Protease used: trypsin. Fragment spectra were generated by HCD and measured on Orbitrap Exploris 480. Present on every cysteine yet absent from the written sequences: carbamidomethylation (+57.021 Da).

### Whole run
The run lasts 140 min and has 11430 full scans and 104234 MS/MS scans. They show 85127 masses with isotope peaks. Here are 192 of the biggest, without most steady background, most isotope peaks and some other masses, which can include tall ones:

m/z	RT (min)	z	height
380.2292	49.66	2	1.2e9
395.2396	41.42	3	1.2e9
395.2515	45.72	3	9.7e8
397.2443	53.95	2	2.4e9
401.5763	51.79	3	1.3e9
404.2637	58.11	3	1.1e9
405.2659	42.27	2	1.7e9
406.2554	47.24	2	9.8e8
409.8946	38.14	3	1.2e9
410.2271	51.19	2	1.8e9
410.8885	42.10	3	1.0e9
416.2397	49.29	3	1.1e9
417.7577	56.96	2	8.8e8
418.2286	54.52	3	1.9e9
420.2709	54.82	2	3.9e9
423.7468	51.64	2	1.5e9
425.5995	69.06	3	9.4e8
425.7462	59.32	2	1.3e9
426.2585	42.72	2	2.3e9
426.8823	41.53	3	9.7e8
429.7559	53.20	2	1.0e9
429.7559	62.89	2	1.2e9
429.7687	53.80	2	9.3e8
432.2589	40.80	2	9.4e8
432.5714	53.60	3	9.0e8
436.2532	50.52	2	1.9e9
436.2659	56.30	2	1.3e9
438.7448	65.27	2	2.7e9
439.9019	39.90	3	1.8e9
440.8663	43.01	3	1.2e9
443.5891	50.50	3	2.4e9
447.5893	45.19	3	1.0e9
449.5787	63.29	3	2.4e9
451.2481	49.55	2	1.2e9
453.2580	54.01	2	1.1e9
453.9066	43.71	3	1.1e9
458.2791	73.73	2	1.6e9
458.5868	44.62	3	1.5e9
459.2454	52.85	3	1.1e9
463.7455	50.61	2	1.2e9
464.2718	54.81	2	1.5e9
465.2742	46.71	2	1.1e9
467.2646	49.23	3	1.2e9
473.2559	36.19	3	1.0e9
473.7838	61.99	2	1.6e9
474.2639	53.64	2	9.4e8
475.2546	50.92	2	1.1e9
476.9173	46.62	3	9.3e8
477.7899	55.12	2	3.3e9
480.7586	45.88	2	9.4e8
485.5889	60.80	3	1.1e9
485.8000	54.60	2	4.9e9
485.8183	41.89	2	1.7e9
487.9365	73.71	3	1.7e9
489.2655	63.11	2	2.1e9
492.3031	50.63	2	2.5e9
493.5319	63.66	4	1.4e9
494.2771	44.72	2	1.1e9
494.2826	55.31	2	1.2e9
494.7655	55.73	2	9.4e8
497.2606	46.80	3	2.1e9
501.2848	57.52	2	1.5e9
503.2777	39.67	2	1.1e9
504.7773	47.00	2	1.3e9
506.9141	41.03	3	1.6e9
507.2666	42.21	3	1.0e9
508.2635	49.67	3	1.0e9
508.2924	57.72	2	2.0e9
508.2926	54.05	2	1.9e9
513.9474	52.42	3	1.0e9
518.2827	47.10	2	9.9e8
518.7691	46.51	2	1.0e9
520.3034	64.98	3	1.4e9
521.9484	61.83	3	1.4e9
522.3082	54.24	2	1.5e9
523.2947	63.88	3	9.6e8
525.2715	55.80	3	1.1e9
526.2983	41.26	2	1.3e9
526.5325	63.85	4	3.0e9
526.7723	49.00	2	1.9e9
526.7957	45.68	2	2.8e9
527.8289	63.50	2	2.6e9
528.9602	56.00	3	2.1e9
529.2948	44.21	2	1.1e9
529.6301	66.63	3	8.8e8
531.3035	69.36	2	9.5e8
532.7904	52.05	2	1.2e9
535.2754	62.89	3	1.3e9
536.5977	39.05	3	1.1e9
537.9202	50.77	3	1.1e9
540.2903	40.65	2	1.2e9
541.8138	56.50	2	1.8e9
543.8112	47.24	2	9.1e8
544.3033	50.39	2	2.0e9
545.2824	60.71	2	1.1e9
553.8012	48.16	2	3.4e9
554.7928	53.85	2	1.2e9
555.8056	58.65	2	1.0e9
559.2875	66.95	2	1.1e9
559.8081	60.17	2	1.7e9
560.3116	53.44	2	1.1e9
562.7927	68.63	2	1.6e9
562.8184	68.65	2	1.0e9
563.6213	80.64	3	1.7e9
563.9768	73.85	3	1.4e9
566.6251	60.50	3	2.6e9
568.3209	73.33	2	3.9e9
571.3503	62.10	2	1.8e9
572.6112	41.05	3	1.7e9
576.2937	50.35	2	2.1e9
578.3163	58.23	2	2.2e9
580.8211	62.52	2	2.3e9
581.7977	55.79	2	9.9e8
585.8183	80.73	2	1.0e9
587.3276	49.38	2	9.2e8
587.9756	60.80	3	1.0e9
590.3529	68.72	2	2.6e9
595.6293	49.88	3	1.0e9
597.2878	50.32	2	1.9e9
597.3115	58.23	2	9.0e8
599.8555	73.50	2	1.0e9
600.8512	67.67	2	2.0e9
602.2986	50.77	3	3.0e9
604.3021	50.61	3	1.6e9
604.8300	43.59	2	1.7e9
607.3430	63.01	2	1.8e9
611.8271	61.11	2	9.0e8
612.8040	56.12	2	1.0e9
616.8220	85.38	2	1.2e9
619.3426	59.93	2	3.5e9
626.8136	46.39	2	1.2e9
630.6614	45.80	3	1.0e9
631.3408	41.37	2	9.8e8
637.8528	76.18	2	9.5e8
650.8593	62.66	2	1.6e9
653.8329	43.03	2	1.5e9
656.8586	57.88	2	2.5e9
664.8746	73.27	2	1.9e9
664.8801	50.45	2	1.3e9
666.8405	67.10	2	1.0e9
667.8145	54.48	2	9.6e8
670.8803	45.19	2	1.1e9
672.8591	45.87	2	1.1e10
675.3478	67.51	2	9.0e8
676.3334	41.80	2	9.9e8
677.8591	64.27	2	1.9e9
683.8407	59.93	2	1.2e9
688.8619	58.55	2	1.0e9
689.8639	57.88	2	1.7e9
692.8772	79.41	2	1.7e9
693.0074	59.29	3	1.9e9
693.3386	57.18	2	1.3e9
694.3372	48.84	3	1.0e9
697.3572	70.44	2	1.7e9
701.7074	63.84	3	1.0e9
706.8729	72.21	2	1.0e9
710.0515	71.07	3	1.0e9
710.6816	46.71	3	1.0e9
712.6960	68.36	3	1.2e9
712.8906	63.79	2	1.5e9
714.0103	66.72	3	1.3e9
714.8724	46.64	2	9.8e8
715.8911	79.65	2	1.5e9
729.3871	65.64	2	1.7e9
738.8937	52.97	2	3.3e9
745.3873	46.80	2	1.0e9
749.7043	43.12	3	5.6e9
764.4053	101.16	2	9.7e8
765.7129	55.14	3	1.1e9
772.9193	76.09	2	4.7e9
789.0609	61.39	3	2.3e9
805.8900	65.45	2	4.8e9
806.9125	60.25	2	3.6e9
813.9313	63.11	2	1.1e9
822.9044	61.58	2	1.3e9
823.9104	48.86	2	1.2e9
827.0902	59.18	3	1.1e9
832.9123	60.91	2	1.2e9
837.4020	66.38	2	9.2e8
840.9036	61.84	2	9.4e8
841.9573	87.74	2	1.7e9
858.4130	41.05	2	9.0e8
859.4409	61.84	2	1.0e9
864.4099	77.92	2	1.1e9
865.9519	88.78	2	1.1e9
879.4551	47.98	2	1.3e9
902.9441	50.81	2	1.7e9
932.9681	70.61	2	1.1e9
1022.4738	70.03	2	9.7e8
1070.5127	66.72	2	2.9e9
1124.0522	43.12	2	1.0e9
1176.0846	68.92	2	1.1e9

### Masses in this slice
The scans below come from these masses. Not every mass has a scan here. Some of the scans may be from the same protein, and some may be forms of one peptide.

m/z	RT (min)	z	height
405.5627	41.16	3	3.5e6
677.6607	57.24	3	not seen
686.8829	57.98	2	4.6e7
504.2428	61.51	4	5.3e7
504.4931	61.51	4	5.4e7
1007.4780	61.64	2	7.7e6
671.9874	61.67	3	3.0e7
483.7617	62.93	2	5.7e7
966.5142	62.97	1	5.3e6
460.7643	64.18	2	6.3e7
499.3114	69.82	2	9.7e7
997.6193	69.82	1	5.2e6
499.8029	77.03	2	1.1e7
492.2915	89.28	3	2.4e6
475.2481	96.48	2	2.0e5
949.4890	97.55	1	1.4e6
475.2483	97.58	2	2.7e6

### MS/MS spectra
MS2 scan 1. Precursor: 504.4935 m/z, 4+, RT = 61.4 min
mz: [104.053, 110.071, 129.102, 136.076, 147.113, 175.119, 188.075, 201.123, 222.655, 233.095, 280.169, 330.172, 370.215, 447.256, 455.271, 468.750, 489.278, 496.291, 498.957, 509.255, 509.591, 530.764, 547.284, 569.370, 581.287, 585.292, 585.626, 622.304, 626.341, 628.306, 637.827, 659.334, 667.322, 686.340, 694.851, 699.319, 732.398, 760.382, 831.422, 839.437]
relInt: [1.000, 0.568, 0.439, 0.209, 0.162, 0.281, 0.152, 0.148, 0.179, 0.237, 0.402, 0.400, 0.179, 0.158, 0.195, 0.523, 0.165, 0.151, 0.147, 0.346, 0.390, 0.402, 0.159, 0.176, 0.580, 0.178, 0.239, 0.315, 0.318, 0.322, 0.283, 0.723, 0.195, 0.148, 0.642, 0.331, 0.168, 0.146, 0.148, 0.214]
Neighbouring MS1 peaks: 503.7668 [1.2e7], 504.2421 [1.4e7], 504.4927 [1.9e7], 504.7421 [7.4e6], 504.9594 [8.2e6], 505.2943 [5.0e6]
Possible peptides:
  MEDLHNLTGPMTDDRIR as its M+1 isotope: 99%
Peak annotations:
m/z 104.053: M immonium
m/z 110.071: H immonium
m/z 175.119: y1
m/z 222.655: y3^2
m/z 233.095: a2
m/z 280.169: y4^2
m/z 509.255: y13^3
m/z 509.591: y13^3 M+1
m/z 530.764: y9^2
m/z 581.287: y10^2
m/z 585.292: y15^3
m/z 585.626: y15^3 M+1
m/z 628.306: y16^3
m/z 637.827: y11^2
m/z 686.340: y12-NH3^2
m/z 694.851: y12^2

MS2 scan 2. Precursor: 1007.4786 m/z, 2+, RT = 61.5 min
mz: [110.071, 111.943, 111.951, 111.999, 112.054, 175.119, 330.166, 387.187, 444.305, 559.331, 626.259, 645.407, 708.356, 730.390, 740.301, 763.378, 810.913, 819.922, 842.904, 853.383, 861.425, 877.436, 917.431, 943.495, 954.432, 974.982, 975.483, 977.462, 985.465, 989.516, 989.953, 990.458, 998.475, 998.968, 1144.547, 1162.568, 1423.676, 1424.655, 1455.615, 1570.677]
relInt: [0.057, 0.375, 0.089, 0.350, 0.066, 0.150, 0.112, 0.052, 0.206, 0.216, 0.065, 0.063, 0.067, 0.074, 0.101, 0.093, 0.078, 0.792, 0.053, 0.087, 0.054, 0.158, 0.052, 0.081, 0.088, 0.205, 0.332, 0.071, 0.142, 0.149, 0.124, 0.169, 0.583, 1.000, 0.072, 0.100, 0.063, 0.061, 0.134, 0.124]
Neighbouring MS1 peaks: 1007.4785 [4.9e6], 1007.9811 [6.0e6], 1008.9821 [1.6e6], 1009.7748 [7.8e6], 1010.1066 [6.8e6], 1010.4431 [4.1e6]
Possible peptides:
  MEDLHNLTGPMTDDRIR: 99%
Peak annotations:
m/z 110.071: H immonium
m/z 175.119: y1
m/z 444.305: y3
m/z 559.331: y4
m/z 626.259: b5
m/z 740.301: b6
m/z 763.378: y13^2
m/z 810.913: y14-H2O^2
m/z 819.922: y14^2
m/z 853.383: b7
m/z 877.436: y15^2
m/z 954.432: b8
m/z 998.475: precursor-H2O^2
m/z 998.968: precursor-NH3^2
m/z 1144.547: y10-NH3
m/z 1455.615: b13

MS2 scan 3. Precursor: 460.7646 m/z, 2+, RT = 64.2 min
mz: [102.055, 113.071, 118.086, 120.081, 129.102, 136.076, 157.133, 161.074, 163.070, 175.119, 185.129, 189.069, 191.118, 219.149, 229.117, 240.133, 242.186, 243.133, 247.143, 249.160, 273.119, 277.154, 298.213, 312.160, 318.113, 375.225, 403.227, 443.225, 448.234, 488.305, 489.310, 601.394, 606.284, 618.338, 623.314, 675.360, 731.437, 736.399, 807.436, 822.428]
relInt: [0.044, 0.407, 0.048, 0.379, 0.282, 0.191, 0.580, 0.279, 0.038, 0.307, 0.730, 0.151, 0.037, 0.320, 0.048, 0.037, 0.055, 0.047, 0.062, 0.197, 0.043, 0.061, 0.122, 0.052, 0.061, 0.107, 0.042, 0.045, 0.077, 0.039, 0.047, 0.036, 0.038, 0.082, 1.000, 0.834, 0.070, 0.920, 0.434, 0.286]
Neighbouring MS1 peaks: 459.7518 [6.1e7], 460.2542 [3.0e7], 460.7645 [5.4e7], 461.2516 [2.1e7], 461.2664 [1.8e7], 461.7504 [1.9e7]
Possible peptides:
  LALYGIDR: 98%
Peak annotations:
m/z 136.076: Y immonium
m/z 157.133: a2
m/z 175.119: y1
m/z 185.129: b2
m/z 229.117: int ID
m/z 249.160: int LY-CO
m/z 273.119: y2-NH3
m/z 277.154: int LY
m/z 298.213: b3
m/z 312.160: y5^2
m/z 403.227: y3
m/z 443.225: y4-NH3
m/z 606.284: y5-NH3
m/z 623.314: y5
m/z 736.399: y6
m/z 807.436: y7
Further peaks fit a co-eluting peptide: GMELIKEV (2+, m/z 459.75): y1 118.086, b2 189.069, b3 318.113, y3 375.225, y4 488.305, y5 601.394

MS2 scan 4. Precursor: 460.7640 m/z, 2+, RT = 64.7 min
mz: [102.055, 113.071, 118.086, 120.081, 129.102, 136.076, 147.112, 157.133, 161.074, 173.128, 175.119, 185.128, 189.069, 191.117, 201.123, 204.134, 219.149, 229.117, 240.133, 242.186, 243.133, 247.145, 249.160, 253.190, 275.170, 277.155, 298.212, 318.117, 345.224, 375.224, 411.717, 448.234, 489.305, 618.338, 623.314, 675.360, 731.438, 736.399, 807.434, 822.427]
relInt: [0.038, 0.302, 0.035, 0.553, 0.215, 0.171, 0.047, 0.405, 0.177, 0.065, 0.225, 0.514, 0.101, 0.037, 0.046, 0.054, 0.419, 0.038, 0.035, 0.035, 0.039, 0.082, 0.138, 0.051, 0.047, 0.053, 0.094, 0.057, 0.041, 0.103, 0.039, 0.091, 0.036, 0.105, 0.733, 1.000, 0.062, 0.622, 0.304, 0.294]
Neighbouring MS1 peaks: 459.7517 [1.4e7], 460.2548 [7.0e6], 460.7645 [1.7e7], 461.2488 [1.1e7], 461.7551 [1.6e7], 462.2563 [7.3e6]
The same precursor as scan 3 and at about the same time. Recurring here: scan 3's b2, b3, y1, y5, y6 and y7.
Possible peptides:
  LALYGIDR: 95%
Peak annotations:
m/z 136.076: Y immonium
m/z 157.133: a2
m/z 175.119: y1
m/z 185.128: b2
m/z 201.123: int ID-CO
m/z 229.117: int ID
m/z 249.160: int LY-CO
m/z 277.155: int LY
m/z 298.212: b3
m/z 623.314: y5
m/z 736.399: y6
m/z 807.434: y7
Further peaks fit a co-eluting peptide: VFGGILCR (2+, m/z 461.25): b2 247.145, y3 448.234, y5 618.338, y6 675.360, y7 822.427

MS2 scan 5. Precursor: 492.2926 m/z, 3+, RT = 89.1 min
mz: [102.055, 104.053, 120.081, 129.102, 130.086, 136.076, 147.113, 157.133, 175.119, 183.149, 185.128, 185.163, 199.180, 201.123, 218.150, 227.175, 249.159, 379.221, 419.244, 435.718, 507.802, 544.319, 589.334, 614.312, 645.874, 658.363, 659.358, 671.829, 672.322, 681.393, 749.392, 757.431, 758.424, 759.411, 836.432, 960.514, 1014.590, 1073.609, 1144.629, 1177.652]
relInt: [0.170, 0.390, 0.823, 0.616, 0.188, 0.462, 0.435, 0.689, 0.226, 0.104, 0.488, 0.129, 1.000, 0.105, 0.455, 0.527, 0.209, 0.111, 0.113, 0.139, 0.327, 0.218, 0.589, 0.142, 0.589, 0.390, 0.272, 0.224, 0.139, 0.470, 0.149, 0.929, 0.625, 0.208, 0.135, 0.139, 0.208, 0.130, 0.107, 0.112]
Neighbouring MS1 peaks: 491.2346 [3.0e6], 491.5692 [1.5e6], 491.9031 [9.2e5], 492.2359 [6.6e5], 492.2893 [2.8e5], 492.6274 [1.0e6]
Compared with scan 3, the neutral mass is about 554.34 Da heavier. Recurring here: that scan's b2. Moved by the same mass, divided by the ion's charge: scan 3's y5 to 1177.652 (y10 here), y5^2 to 589.334 (y10^2 here).
Possible peptides:
  LALYGIDRLIEAK: 99%
Peak annotations:
m/z 102.055: E immonium
m/z 129.102: y1-H2O
m/z 130.086: y1-NH3
m/z 136.076: Y immonium
m/z 147.113: y1
m/z 157.133: a2
m/z 185.128: b2
m/z 201.123: y2-NH3
m/z 218.150: y2
m/z 507.802: y9^2
m/z 589.334: y10^2
m/z 645.874: y11^2
m/z 681.393: y12^2
m/z 1014.590: y9
m/z 1177.652: y10

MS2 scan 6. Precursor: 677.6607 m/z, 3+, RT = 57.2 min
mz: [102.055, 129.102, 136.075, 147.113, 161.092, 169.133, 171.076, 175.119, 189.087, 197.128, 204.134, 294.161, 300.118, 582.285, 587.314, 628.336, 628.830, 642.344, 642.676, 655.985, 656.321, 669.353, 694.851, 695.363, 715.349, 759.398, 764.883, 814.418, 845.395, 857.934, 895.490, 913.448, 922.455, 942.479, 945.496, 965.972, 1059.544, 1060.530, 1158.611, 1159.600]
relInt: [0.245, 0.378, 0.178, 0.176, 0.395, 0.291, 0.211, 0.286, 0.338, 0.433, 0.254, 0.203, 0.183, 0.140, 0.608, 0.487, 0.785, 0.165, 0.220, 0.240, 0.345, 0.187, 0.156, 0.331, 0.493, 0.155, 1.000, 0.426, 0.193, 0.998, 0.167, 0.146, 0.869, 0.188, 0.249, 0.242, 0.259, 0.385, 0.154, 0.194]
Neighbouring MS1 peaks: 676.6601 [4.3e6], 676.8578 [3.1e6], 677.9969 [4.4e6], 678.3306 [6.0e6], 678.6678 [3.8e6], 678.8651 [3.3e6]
Possible peptides:
  M[Oxidation]EDLHNLTGPMTDDRIR as its M+1 isotope: 35%
  MKDFSYTVNLVGATNENK: 5%
Peak annotations for the first candidate:
m/z 102.055: E immonium
m/z 175.119: y1
m/z 628.830: y11-H2O^2
m/z 655.985: precursor-CH4SO^3
m/z 656.321: precursor-CH4SO^3 M+1
m/z 694.851: y12^2
m/z 1060.530: y9

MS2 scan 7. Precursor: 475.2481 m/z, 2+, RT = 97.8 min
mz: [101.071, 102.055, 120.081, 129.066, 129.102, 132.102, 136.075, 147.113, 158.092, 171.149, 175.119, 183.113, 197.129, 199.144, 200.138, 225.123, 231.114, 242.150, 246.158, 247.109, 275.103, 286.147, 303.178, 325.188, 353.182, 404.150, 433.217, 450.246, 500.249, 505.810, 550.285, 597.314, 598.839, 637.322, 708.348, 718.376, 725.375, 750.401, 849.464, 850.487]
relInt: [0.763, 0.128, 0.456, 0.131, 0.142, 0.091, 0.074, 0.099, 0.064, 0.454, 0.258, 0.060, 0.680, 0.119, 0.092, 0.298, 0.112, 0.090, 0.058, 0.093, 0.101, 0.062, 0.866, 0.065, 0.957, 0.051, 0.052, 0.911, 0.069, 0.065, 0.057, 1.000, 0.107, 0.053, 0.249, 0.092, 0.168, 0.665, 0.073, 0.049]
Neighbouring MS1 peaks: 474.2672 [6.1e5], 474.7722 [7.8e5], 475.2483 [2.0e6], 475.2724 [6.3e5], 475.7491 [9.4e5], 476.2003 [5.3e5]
Possible peptides:
  [Gln->pyro-Glu]-QIQFFGAR: 99%
Peak annotations:
m/z 101.071: Q immonium
m/z 120.081: F immonium
m/z 129.066: int GA
m/z 158.092: y1-NH3
m/z 175.119: y1
m/z 197.129: a2
m/z 225.123: b2
m/z 242.150: int IQ
m/z 246.158: y2
m/z 303.178: y3
m/z 325.188: a3
m/z 353.182: b3
m/z 433.217: y4-NH3
m/z 450.246: y4
m/z 500.249: b4
m/z 597.314: y5
m/z 708.348: y6-NH3
m/z 725.375: y6

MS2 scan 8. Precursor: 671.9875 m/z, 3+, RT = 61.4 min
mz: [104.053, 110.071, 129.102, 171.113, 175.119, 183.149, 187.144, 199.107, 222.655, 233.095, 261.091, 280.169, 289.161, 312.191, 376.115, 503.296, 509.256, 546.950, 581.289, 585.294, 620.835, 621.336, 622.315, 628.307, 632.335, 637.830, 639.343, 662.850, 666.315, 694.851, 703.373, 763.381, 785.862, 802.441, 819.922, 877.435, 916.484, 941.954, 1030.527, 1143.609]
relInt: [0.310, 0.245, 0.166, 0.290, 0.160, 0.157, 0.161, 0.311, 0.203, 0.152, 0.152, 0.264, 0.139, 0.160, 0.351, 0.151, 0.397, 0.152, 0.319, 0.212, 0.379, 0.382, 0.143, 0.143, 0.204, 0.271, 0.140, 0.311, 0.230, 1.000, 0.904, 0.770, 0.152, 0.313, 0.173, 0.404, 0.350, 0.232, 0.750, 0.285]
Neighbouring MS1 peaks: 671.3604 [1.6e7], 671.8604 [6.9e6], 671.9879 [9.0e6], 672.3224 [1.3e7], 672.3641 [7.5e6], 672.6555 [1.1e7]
Same neutral mass as scan 2, in a different charge state and at about the same time. Recurring here: scan 2's y1, y13^2, y14^2 and y15^2.
Possible peptides:
  MEDLHNLTGPMTDDRIR: 99%
Peak annotations:
m/z 104.053: M immonium
m/z 110.071: H immonium
m/z 175.119: y1
m/z 222.655: y3^2
m/z 233.095: a2
m/z 261.091: b2
m/z 280.169: y4^2
m/z 376.115: b3
m/z 546.950: y14^3
m/z 581.289: y10^2
m/z 585.294: y15^3
m/z 628.307: y16^3
m/z 637.830: y11^2
m/z 666.315: precursor-NH3^3
m/z 694.851: y12^2
m/z 763.381: y13^2
m/z 819.922: y14^2
m/z 877.435: y15^2
m/z 941.954: y16^2
Further peaks fit a co-eluting peptide: TPINNVAETLGGR (2+, m/z 671.36): b2 199.107, y3 289.161, b3 312.191, y5 503.296, y6 632.335, b6 639.343, y7 703.373, y8 802.441, y9 916.484, y10 1030.527, y11 1143.609

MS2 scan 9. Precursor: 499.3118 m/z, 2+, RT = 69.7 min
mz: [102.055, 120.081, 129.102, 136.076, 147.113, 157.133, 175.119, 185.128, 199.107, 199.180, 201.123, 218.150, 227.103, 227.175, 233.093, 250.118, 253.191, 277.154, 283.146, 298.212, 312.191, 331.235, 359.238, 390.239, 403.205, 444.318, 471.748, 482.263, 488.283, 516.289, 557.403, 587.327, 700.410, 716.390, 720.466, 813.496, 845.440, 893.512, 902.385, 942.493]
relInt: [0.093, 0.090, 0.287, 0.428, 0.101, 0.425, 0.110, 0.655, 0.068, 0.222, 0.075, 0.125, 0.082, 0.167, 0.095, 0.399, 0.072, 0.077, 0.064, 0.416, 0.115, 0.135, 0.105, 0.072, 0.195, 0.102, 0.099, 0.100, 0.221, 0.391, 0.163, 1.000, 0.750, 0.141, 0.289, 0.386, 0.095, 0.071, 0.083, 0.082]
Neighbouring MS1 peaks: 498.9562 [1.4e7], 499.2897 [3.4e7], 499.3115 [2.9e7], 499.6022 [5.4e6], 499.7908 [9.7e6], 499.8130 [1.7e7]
Possible peptides:
  ALLLAINGGR: 99%
Peak annotations:
m/z 157.133: a2
m/z 175.119: y1
m/z 185.128: b2
m/z 199.180: int LL-CO
m/z 227.175: int LL
m/z 298.212: b3
m/z 403.205: y4
m/z 516.289: y5
m/z 587.327: y6
m/z 700.410: y7
m/z 813.496: y8
Further peaks fit a co-eluting peptide: KIPLTPEEVEALR (3+, m/z 498.96): y3 359.238, y4 488.283, y6 716.390, y7 845.440, y8 942.493

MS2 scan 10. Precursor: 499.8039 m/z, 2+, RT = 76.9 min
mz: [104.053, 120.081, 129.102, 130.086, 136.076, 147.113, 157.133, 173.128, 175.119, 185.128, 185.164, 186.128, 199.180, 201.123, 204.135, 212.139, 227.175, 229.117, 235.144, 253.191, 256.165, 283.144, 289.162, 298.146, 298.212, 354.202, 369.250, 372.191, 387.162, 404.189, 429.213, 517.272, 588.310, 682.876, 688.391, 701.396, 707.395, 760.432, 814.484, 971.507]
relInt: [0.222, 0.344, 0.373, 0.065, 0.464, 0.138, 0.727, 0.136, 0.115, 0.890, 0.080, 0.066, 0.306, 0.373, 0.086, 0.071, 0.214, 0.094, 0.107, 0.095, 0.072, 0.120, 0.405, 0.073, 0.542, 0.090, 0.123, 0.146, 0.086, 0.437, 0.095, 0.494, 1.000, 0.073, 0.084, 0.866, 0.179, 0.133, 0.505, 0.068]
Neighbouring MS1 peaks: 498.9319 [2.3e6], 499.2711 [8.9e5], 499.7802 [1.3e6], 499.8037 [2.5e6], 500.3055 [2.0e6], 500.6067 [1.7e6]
Relative to scan 9, the neutral mass is about 0.98 Da heavier. Shared peaks include scan 9's b2, b3 and y1. Moved by the same mass: scan 9's y4 to 404.189, y5 to 517.272, y6 to 588.310, y7 to 701.396, y8 to 814.484.
Possible peptides:
  ALLLAIN[Deamidated]GGR: 99%
Peak annotations:
m/z 157.133: a2
m/z 175.119: y1
m/z 185.128: b2
m/z 199.180: int LL-CO
m/z 201.123: int IN[Deamidated]-CO
m/z 227.175: int LL
m/z 229.117: int IN[Deamidated]
m/z 289.162: y3
m/z 298.212: b3
m/z 387.162: y4-NH3
m/z 404.189: y4
m/z 517.272: y5
m/z 588.310: y6
m/z 701.396: y7
m/z 814.484: y8

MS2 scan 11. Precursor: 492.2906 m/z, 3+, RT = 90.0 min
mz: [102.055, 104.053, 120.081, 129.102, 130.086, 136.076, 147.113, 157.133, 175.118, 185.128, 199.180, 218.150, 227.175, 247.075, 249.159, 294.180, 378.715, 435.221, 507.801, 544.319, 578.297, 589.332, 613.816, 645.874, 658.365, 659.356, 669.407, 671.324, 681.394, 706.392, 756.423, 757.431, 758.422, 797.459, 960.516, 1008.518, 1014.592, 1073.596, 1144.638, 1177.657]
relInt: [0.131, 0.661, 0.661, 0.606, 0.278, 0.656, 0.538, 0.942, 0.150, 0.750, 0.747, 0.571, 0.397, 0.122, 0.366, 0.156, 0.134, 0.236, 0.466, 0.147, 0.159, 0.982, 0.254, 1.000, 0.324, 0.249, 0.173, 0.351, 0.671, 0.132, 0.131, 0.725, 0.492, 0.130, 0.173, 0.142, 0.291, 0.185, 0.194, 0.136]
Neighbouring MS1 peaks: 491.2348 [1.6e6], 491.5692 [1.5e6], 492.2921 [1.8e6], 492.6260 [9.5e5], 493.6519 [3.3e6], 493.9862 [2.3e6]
Same precursor as scan 5. Recurring here: that scan's y1, y2, y9, y9^2, y10, y10^2, y11^2 and y12^2.
Possible peptides:
  LALYGIDRLIEAK: 99%
Peak annotations:
m/z 102.055: E immonium
m/z 129.102: y1-H2O
m/z 130.086: y1-NH3
m/z 136.076: Y immonium
m/z 147.113: y1
m/z 157.133: a2
m/z 185.128: b2
m/z 199.180: int LI-CO
m/z 218.150: y2
m/z 227.175: int LI
m/z 507.801: y9^2
m/z 589.332: y10^2
m/z 645.874: y11^2
m/z 681.394: y12^2
m/z 1014.592: y9
m/z 1177.657: y10

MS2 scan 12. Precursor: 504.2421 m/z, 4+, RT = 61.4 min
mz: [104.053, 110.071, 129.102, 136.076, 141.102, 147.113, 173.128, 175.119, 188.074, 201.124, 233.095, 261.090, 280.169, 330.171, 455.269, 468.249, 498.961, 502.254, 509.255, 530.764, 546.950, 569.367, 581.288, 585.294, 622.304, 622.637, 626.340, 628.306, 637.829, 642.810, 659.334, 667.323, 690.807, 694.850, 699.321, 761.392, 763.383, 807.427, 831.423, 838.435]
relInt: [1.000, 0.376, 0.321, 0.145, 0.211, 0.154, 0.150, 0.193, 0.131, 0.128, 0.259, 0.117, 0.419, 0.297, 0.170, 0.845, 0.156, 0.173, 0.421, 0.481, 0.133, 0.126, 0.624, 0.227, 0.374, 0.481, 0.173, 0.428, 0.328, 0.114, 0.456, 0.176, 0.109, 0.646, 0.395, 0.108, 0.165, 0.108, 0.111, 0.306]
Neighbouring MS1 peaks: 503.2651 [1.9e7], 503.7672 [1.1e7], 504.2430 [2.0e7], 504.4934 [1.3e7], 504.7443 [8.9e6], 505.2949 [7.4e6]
The same neutral mass as scan 8, at another charge and at about the same time. The peaks in common include that scan's y4^2, y10^2, y11^2, y12^2, y13^2, y14^3, y15^3 and y16^3.
Possible peptides:
  MEDLHNLTGPMTDDRIR: 99%
Peak annotations:
m/z 104.053: M immonium
m/z 110.071: H immonium
m/z 175.119: y1
m/z 233.095: a2
m/z 261.090: b2
m/z 280.169: y4^2
m/z 502.254: y8^2
m/z 509.255: y13^3
m/z 530.764: y9^2
m/z 546.950: y14^3
m/z 581.288: y10^2
m/z 585.294: y15^3
m/z 628.306: y16^3
m/z 637.829: y11^2
m/z 694.850: y12^2
m/z 763.383: y13^2

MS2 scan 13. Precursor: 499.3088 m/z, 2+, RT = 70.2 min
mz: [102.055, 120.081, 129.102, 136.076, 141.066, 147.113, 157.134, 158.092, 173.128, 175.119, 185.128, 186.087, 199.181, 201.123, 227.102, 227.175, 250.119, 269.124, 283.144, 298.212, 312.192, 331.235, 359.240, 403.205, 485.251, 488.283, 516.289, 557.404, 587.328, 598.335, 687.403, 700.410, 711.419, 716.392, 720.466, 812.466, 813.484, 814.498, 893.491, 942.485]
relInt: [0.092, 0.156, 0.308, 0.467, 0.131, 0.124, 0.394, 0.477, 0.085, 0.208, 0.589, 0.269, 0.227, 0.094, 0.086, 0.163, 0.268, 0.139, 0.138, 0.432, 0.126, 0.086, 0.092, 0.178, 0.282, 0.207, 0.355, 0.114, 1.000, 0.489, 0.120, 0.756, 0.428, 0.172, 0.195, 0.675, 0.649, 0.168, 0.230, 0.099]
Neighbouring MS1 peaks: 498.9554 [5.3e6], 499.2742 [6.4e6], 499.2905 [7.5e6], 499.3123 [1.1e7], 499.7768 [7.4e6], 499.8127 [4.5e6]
The same precursor as scan 9 and at about the same time. Shared peaks include scan 9's b2, b3, y1, y4, y5, y6 and y7.
Possible peptides:
  ALLLAINGGR: 90%
Peak annotations:
m/z 157.134: a2
m/z 158.092: y1-NH3
m/z 175.119: y1
m/z 185.128: b2
m/z 199.181: int LL-CO
m/z 227.175: int LL
m/z 298.212: b3
m/z 403.205: y4
m/z 516.289: y5
m/z 587.328: y6
m/z 700.410: y7
Further peaks fit a co-eluting peptide: NATLLYFR (2+, m/z 499.27): b2 186.087, y3 485.251, y4 598.335, y5 711.419, y6 812.466

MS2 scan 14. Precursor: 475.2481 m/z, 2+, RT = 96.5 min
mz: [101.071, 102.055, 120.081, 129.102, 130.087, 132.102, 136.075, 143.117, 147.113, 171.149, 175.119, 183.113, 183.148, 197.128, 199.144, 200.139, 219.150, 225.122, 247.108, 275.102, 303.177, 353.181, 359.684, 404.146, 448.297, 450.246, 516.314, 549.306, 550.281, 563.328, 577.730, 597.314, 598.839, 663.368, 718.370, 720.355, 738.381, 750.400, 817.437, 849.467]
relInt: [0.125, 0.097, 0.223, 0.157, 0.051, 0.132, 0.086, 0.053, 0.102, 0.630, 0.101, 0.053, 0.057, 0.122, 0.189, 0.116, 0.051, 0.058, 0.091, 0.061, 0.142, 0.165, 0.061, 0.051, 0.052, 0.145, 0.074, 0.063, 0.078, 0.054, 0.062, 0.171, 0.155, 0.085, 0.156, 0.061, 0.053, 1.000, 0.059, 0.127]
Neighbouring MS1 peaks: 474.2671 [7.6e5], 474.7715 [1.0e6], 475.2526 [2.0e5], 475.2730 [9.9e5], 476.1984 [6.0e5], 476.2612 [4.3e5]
The same precursor as scan 7. Recurring here: that scan's b2, b3, y1, y3, y4 and y5.
Possible peptides:
  [Gln->pyro-Glu]-QIQFFGAR: 99%
Peak annotations:
m/z 101.071: Q immonium
m/z 120.081: F immonium
m/z 175.119: y1
m/z 197.128: a2
m/z 225.122: b2
m/z 303.177: y3
m/z 353.181: b3
m/z 450.246: y4
m/z 597.314: y5

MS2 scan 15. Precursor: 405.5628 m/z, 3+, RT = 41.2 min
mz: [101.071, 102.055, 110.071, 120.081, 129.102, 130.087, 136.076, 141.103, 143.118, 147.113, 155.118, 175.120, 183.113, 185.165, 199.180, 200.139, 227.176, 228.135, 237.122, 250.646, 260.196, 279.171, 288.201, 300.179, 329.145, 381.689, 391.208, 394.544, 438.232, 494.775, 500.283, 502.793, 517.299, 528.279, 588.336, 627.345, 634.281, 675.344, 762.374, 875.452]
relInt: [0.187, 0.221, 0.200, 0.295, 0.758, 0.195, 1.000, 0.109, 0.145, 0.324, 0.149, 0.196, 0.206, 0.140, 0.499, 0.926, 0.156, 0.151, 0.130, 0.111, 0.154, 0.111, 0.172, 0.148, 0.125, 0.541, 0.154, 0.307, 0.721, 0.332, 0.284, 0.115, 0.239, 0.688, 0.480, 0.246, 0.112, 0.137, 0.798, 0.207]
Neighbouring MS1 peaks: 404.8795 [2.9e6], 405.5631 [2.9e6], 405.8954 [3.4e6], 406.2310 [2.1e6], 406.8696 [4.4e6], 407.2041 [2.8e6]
Possible peptides:
  LREEVAEQIK: 99%
Peak annotations:
m/z 101.071: Q immonium
m/z 102.055: E immonium
m/z 129.102: y1-H2O
m/z 130.087: y1-NH3
m/z 147.113: y1
m/z 260.196: y2
m/z 500.283: a4
m/z 517.299: y4
m/z 528.279: b4
m/z 588.336: y5
m/z 627.345: b5

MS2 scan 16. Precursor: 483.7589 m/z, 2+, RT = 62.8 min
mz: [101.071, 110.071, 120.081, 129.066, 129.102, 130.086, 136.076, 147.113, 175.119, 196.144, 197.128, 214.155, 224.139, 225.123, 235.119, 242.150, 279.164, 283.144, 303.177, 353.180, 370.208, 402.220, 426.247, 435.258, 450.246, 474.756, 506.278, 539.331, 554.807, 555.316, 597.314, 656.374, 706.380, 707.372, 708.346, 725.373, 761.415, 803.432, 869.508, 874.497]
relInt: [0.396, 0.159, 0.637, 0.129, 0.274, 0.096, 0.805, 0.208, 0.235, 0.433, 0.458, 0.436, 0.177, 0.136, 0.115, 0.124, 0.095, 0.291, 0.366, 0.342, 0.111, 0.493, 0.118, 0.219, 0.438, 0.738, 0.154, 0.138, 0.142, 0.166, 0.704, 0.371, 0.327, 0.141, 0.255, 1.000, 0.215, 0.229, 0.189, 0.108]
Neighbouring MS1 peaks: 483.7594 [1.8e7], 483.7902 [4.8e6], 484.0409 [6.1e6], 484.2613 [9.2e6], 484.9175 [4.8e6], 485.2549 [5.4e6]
Compared with scan 7, this peptide measures about 17.02 Da heavier. Shared peaks include scan 7's y1, y3, y4, y5 and y6. Moved by the same mass: scan 7's b2 to 242.150, b3 to 370.208.
Possible peptides:
  QIQFFGAR: 90%
Peak annotations:
m/z 101.071: a1
m/z 120.081: F immonium
m/z 129.066: int GA
m/z 175.119: y1
m/z 214.155: a2
m/z 224.139: b2-H2O
m/z 225.123: b2-NH3
m/z 242.150: b2
m/z 303.177: y3
m/z 353.180: b3-NH3
m/z 370.208: b3
m/z 450.246: y4
m/z 474.756: precursor-H2O^2
m/z 597.314: y5
m/z 708.346: y6-NH3
m/z 725.373: y6

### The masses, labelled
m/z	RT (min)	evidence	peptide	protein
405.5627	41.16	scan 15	LREEVAEQIK	pflB
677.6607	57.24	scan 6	M[Oxidation]EDLHNLTGPMTDDRIR as its M+1 isotope (only a guess)	pflB, if the peptide is right
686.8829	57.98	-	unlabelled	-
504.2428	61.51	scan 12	MEDLHNLTGPMTDDRIR	pflB
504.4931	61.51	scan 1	MEDLHNLTGPMTDDRIR as its M+1 isotope	pflB
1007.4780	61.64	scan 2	MEDLHNLTGPMTDDRIR	pflB
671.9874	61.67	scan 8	MEDLHNLTGPMTDDRIR	pflB
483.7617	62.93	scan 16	QIQFFGAR	pflB
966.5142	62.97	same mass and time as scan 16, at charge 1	QIQFFGAR	pflB
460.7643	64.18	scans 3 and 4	LALYGIDR	pflB
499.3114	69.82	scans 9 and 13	ALLLAINGGR	pflB
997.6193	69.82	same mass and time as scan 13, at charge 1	ALLLAINGGR	pflB
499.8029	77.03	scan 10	ALLLAIN[Deamidated]GGR	pflB
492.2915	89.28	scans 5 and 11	LALYGIDRLIEAK	pflB
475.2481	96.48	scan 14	[Gln->pyro-Glu]-QIQFFGAR	pflB
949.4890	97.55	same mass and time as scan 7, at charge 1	[Gln->pyro-Glu]-QIQFFGAR	pflB
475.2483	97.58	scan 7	[Gln->pyro-Glu]-QIQFFGAR	pflB

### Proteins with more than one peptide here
- Scans 1, 2, 3, 4, 5, 7, 8, 9, 10, 11, 12, 13, 14, 15 and 16: 6 peptides of Formate acetyltransferase (pflB, A0A412PH11, Bacteroides intestinalis). These scans cover residues 177-216, 416-423 and 429-438 of its 742 residues. Scan 6 may belong here too.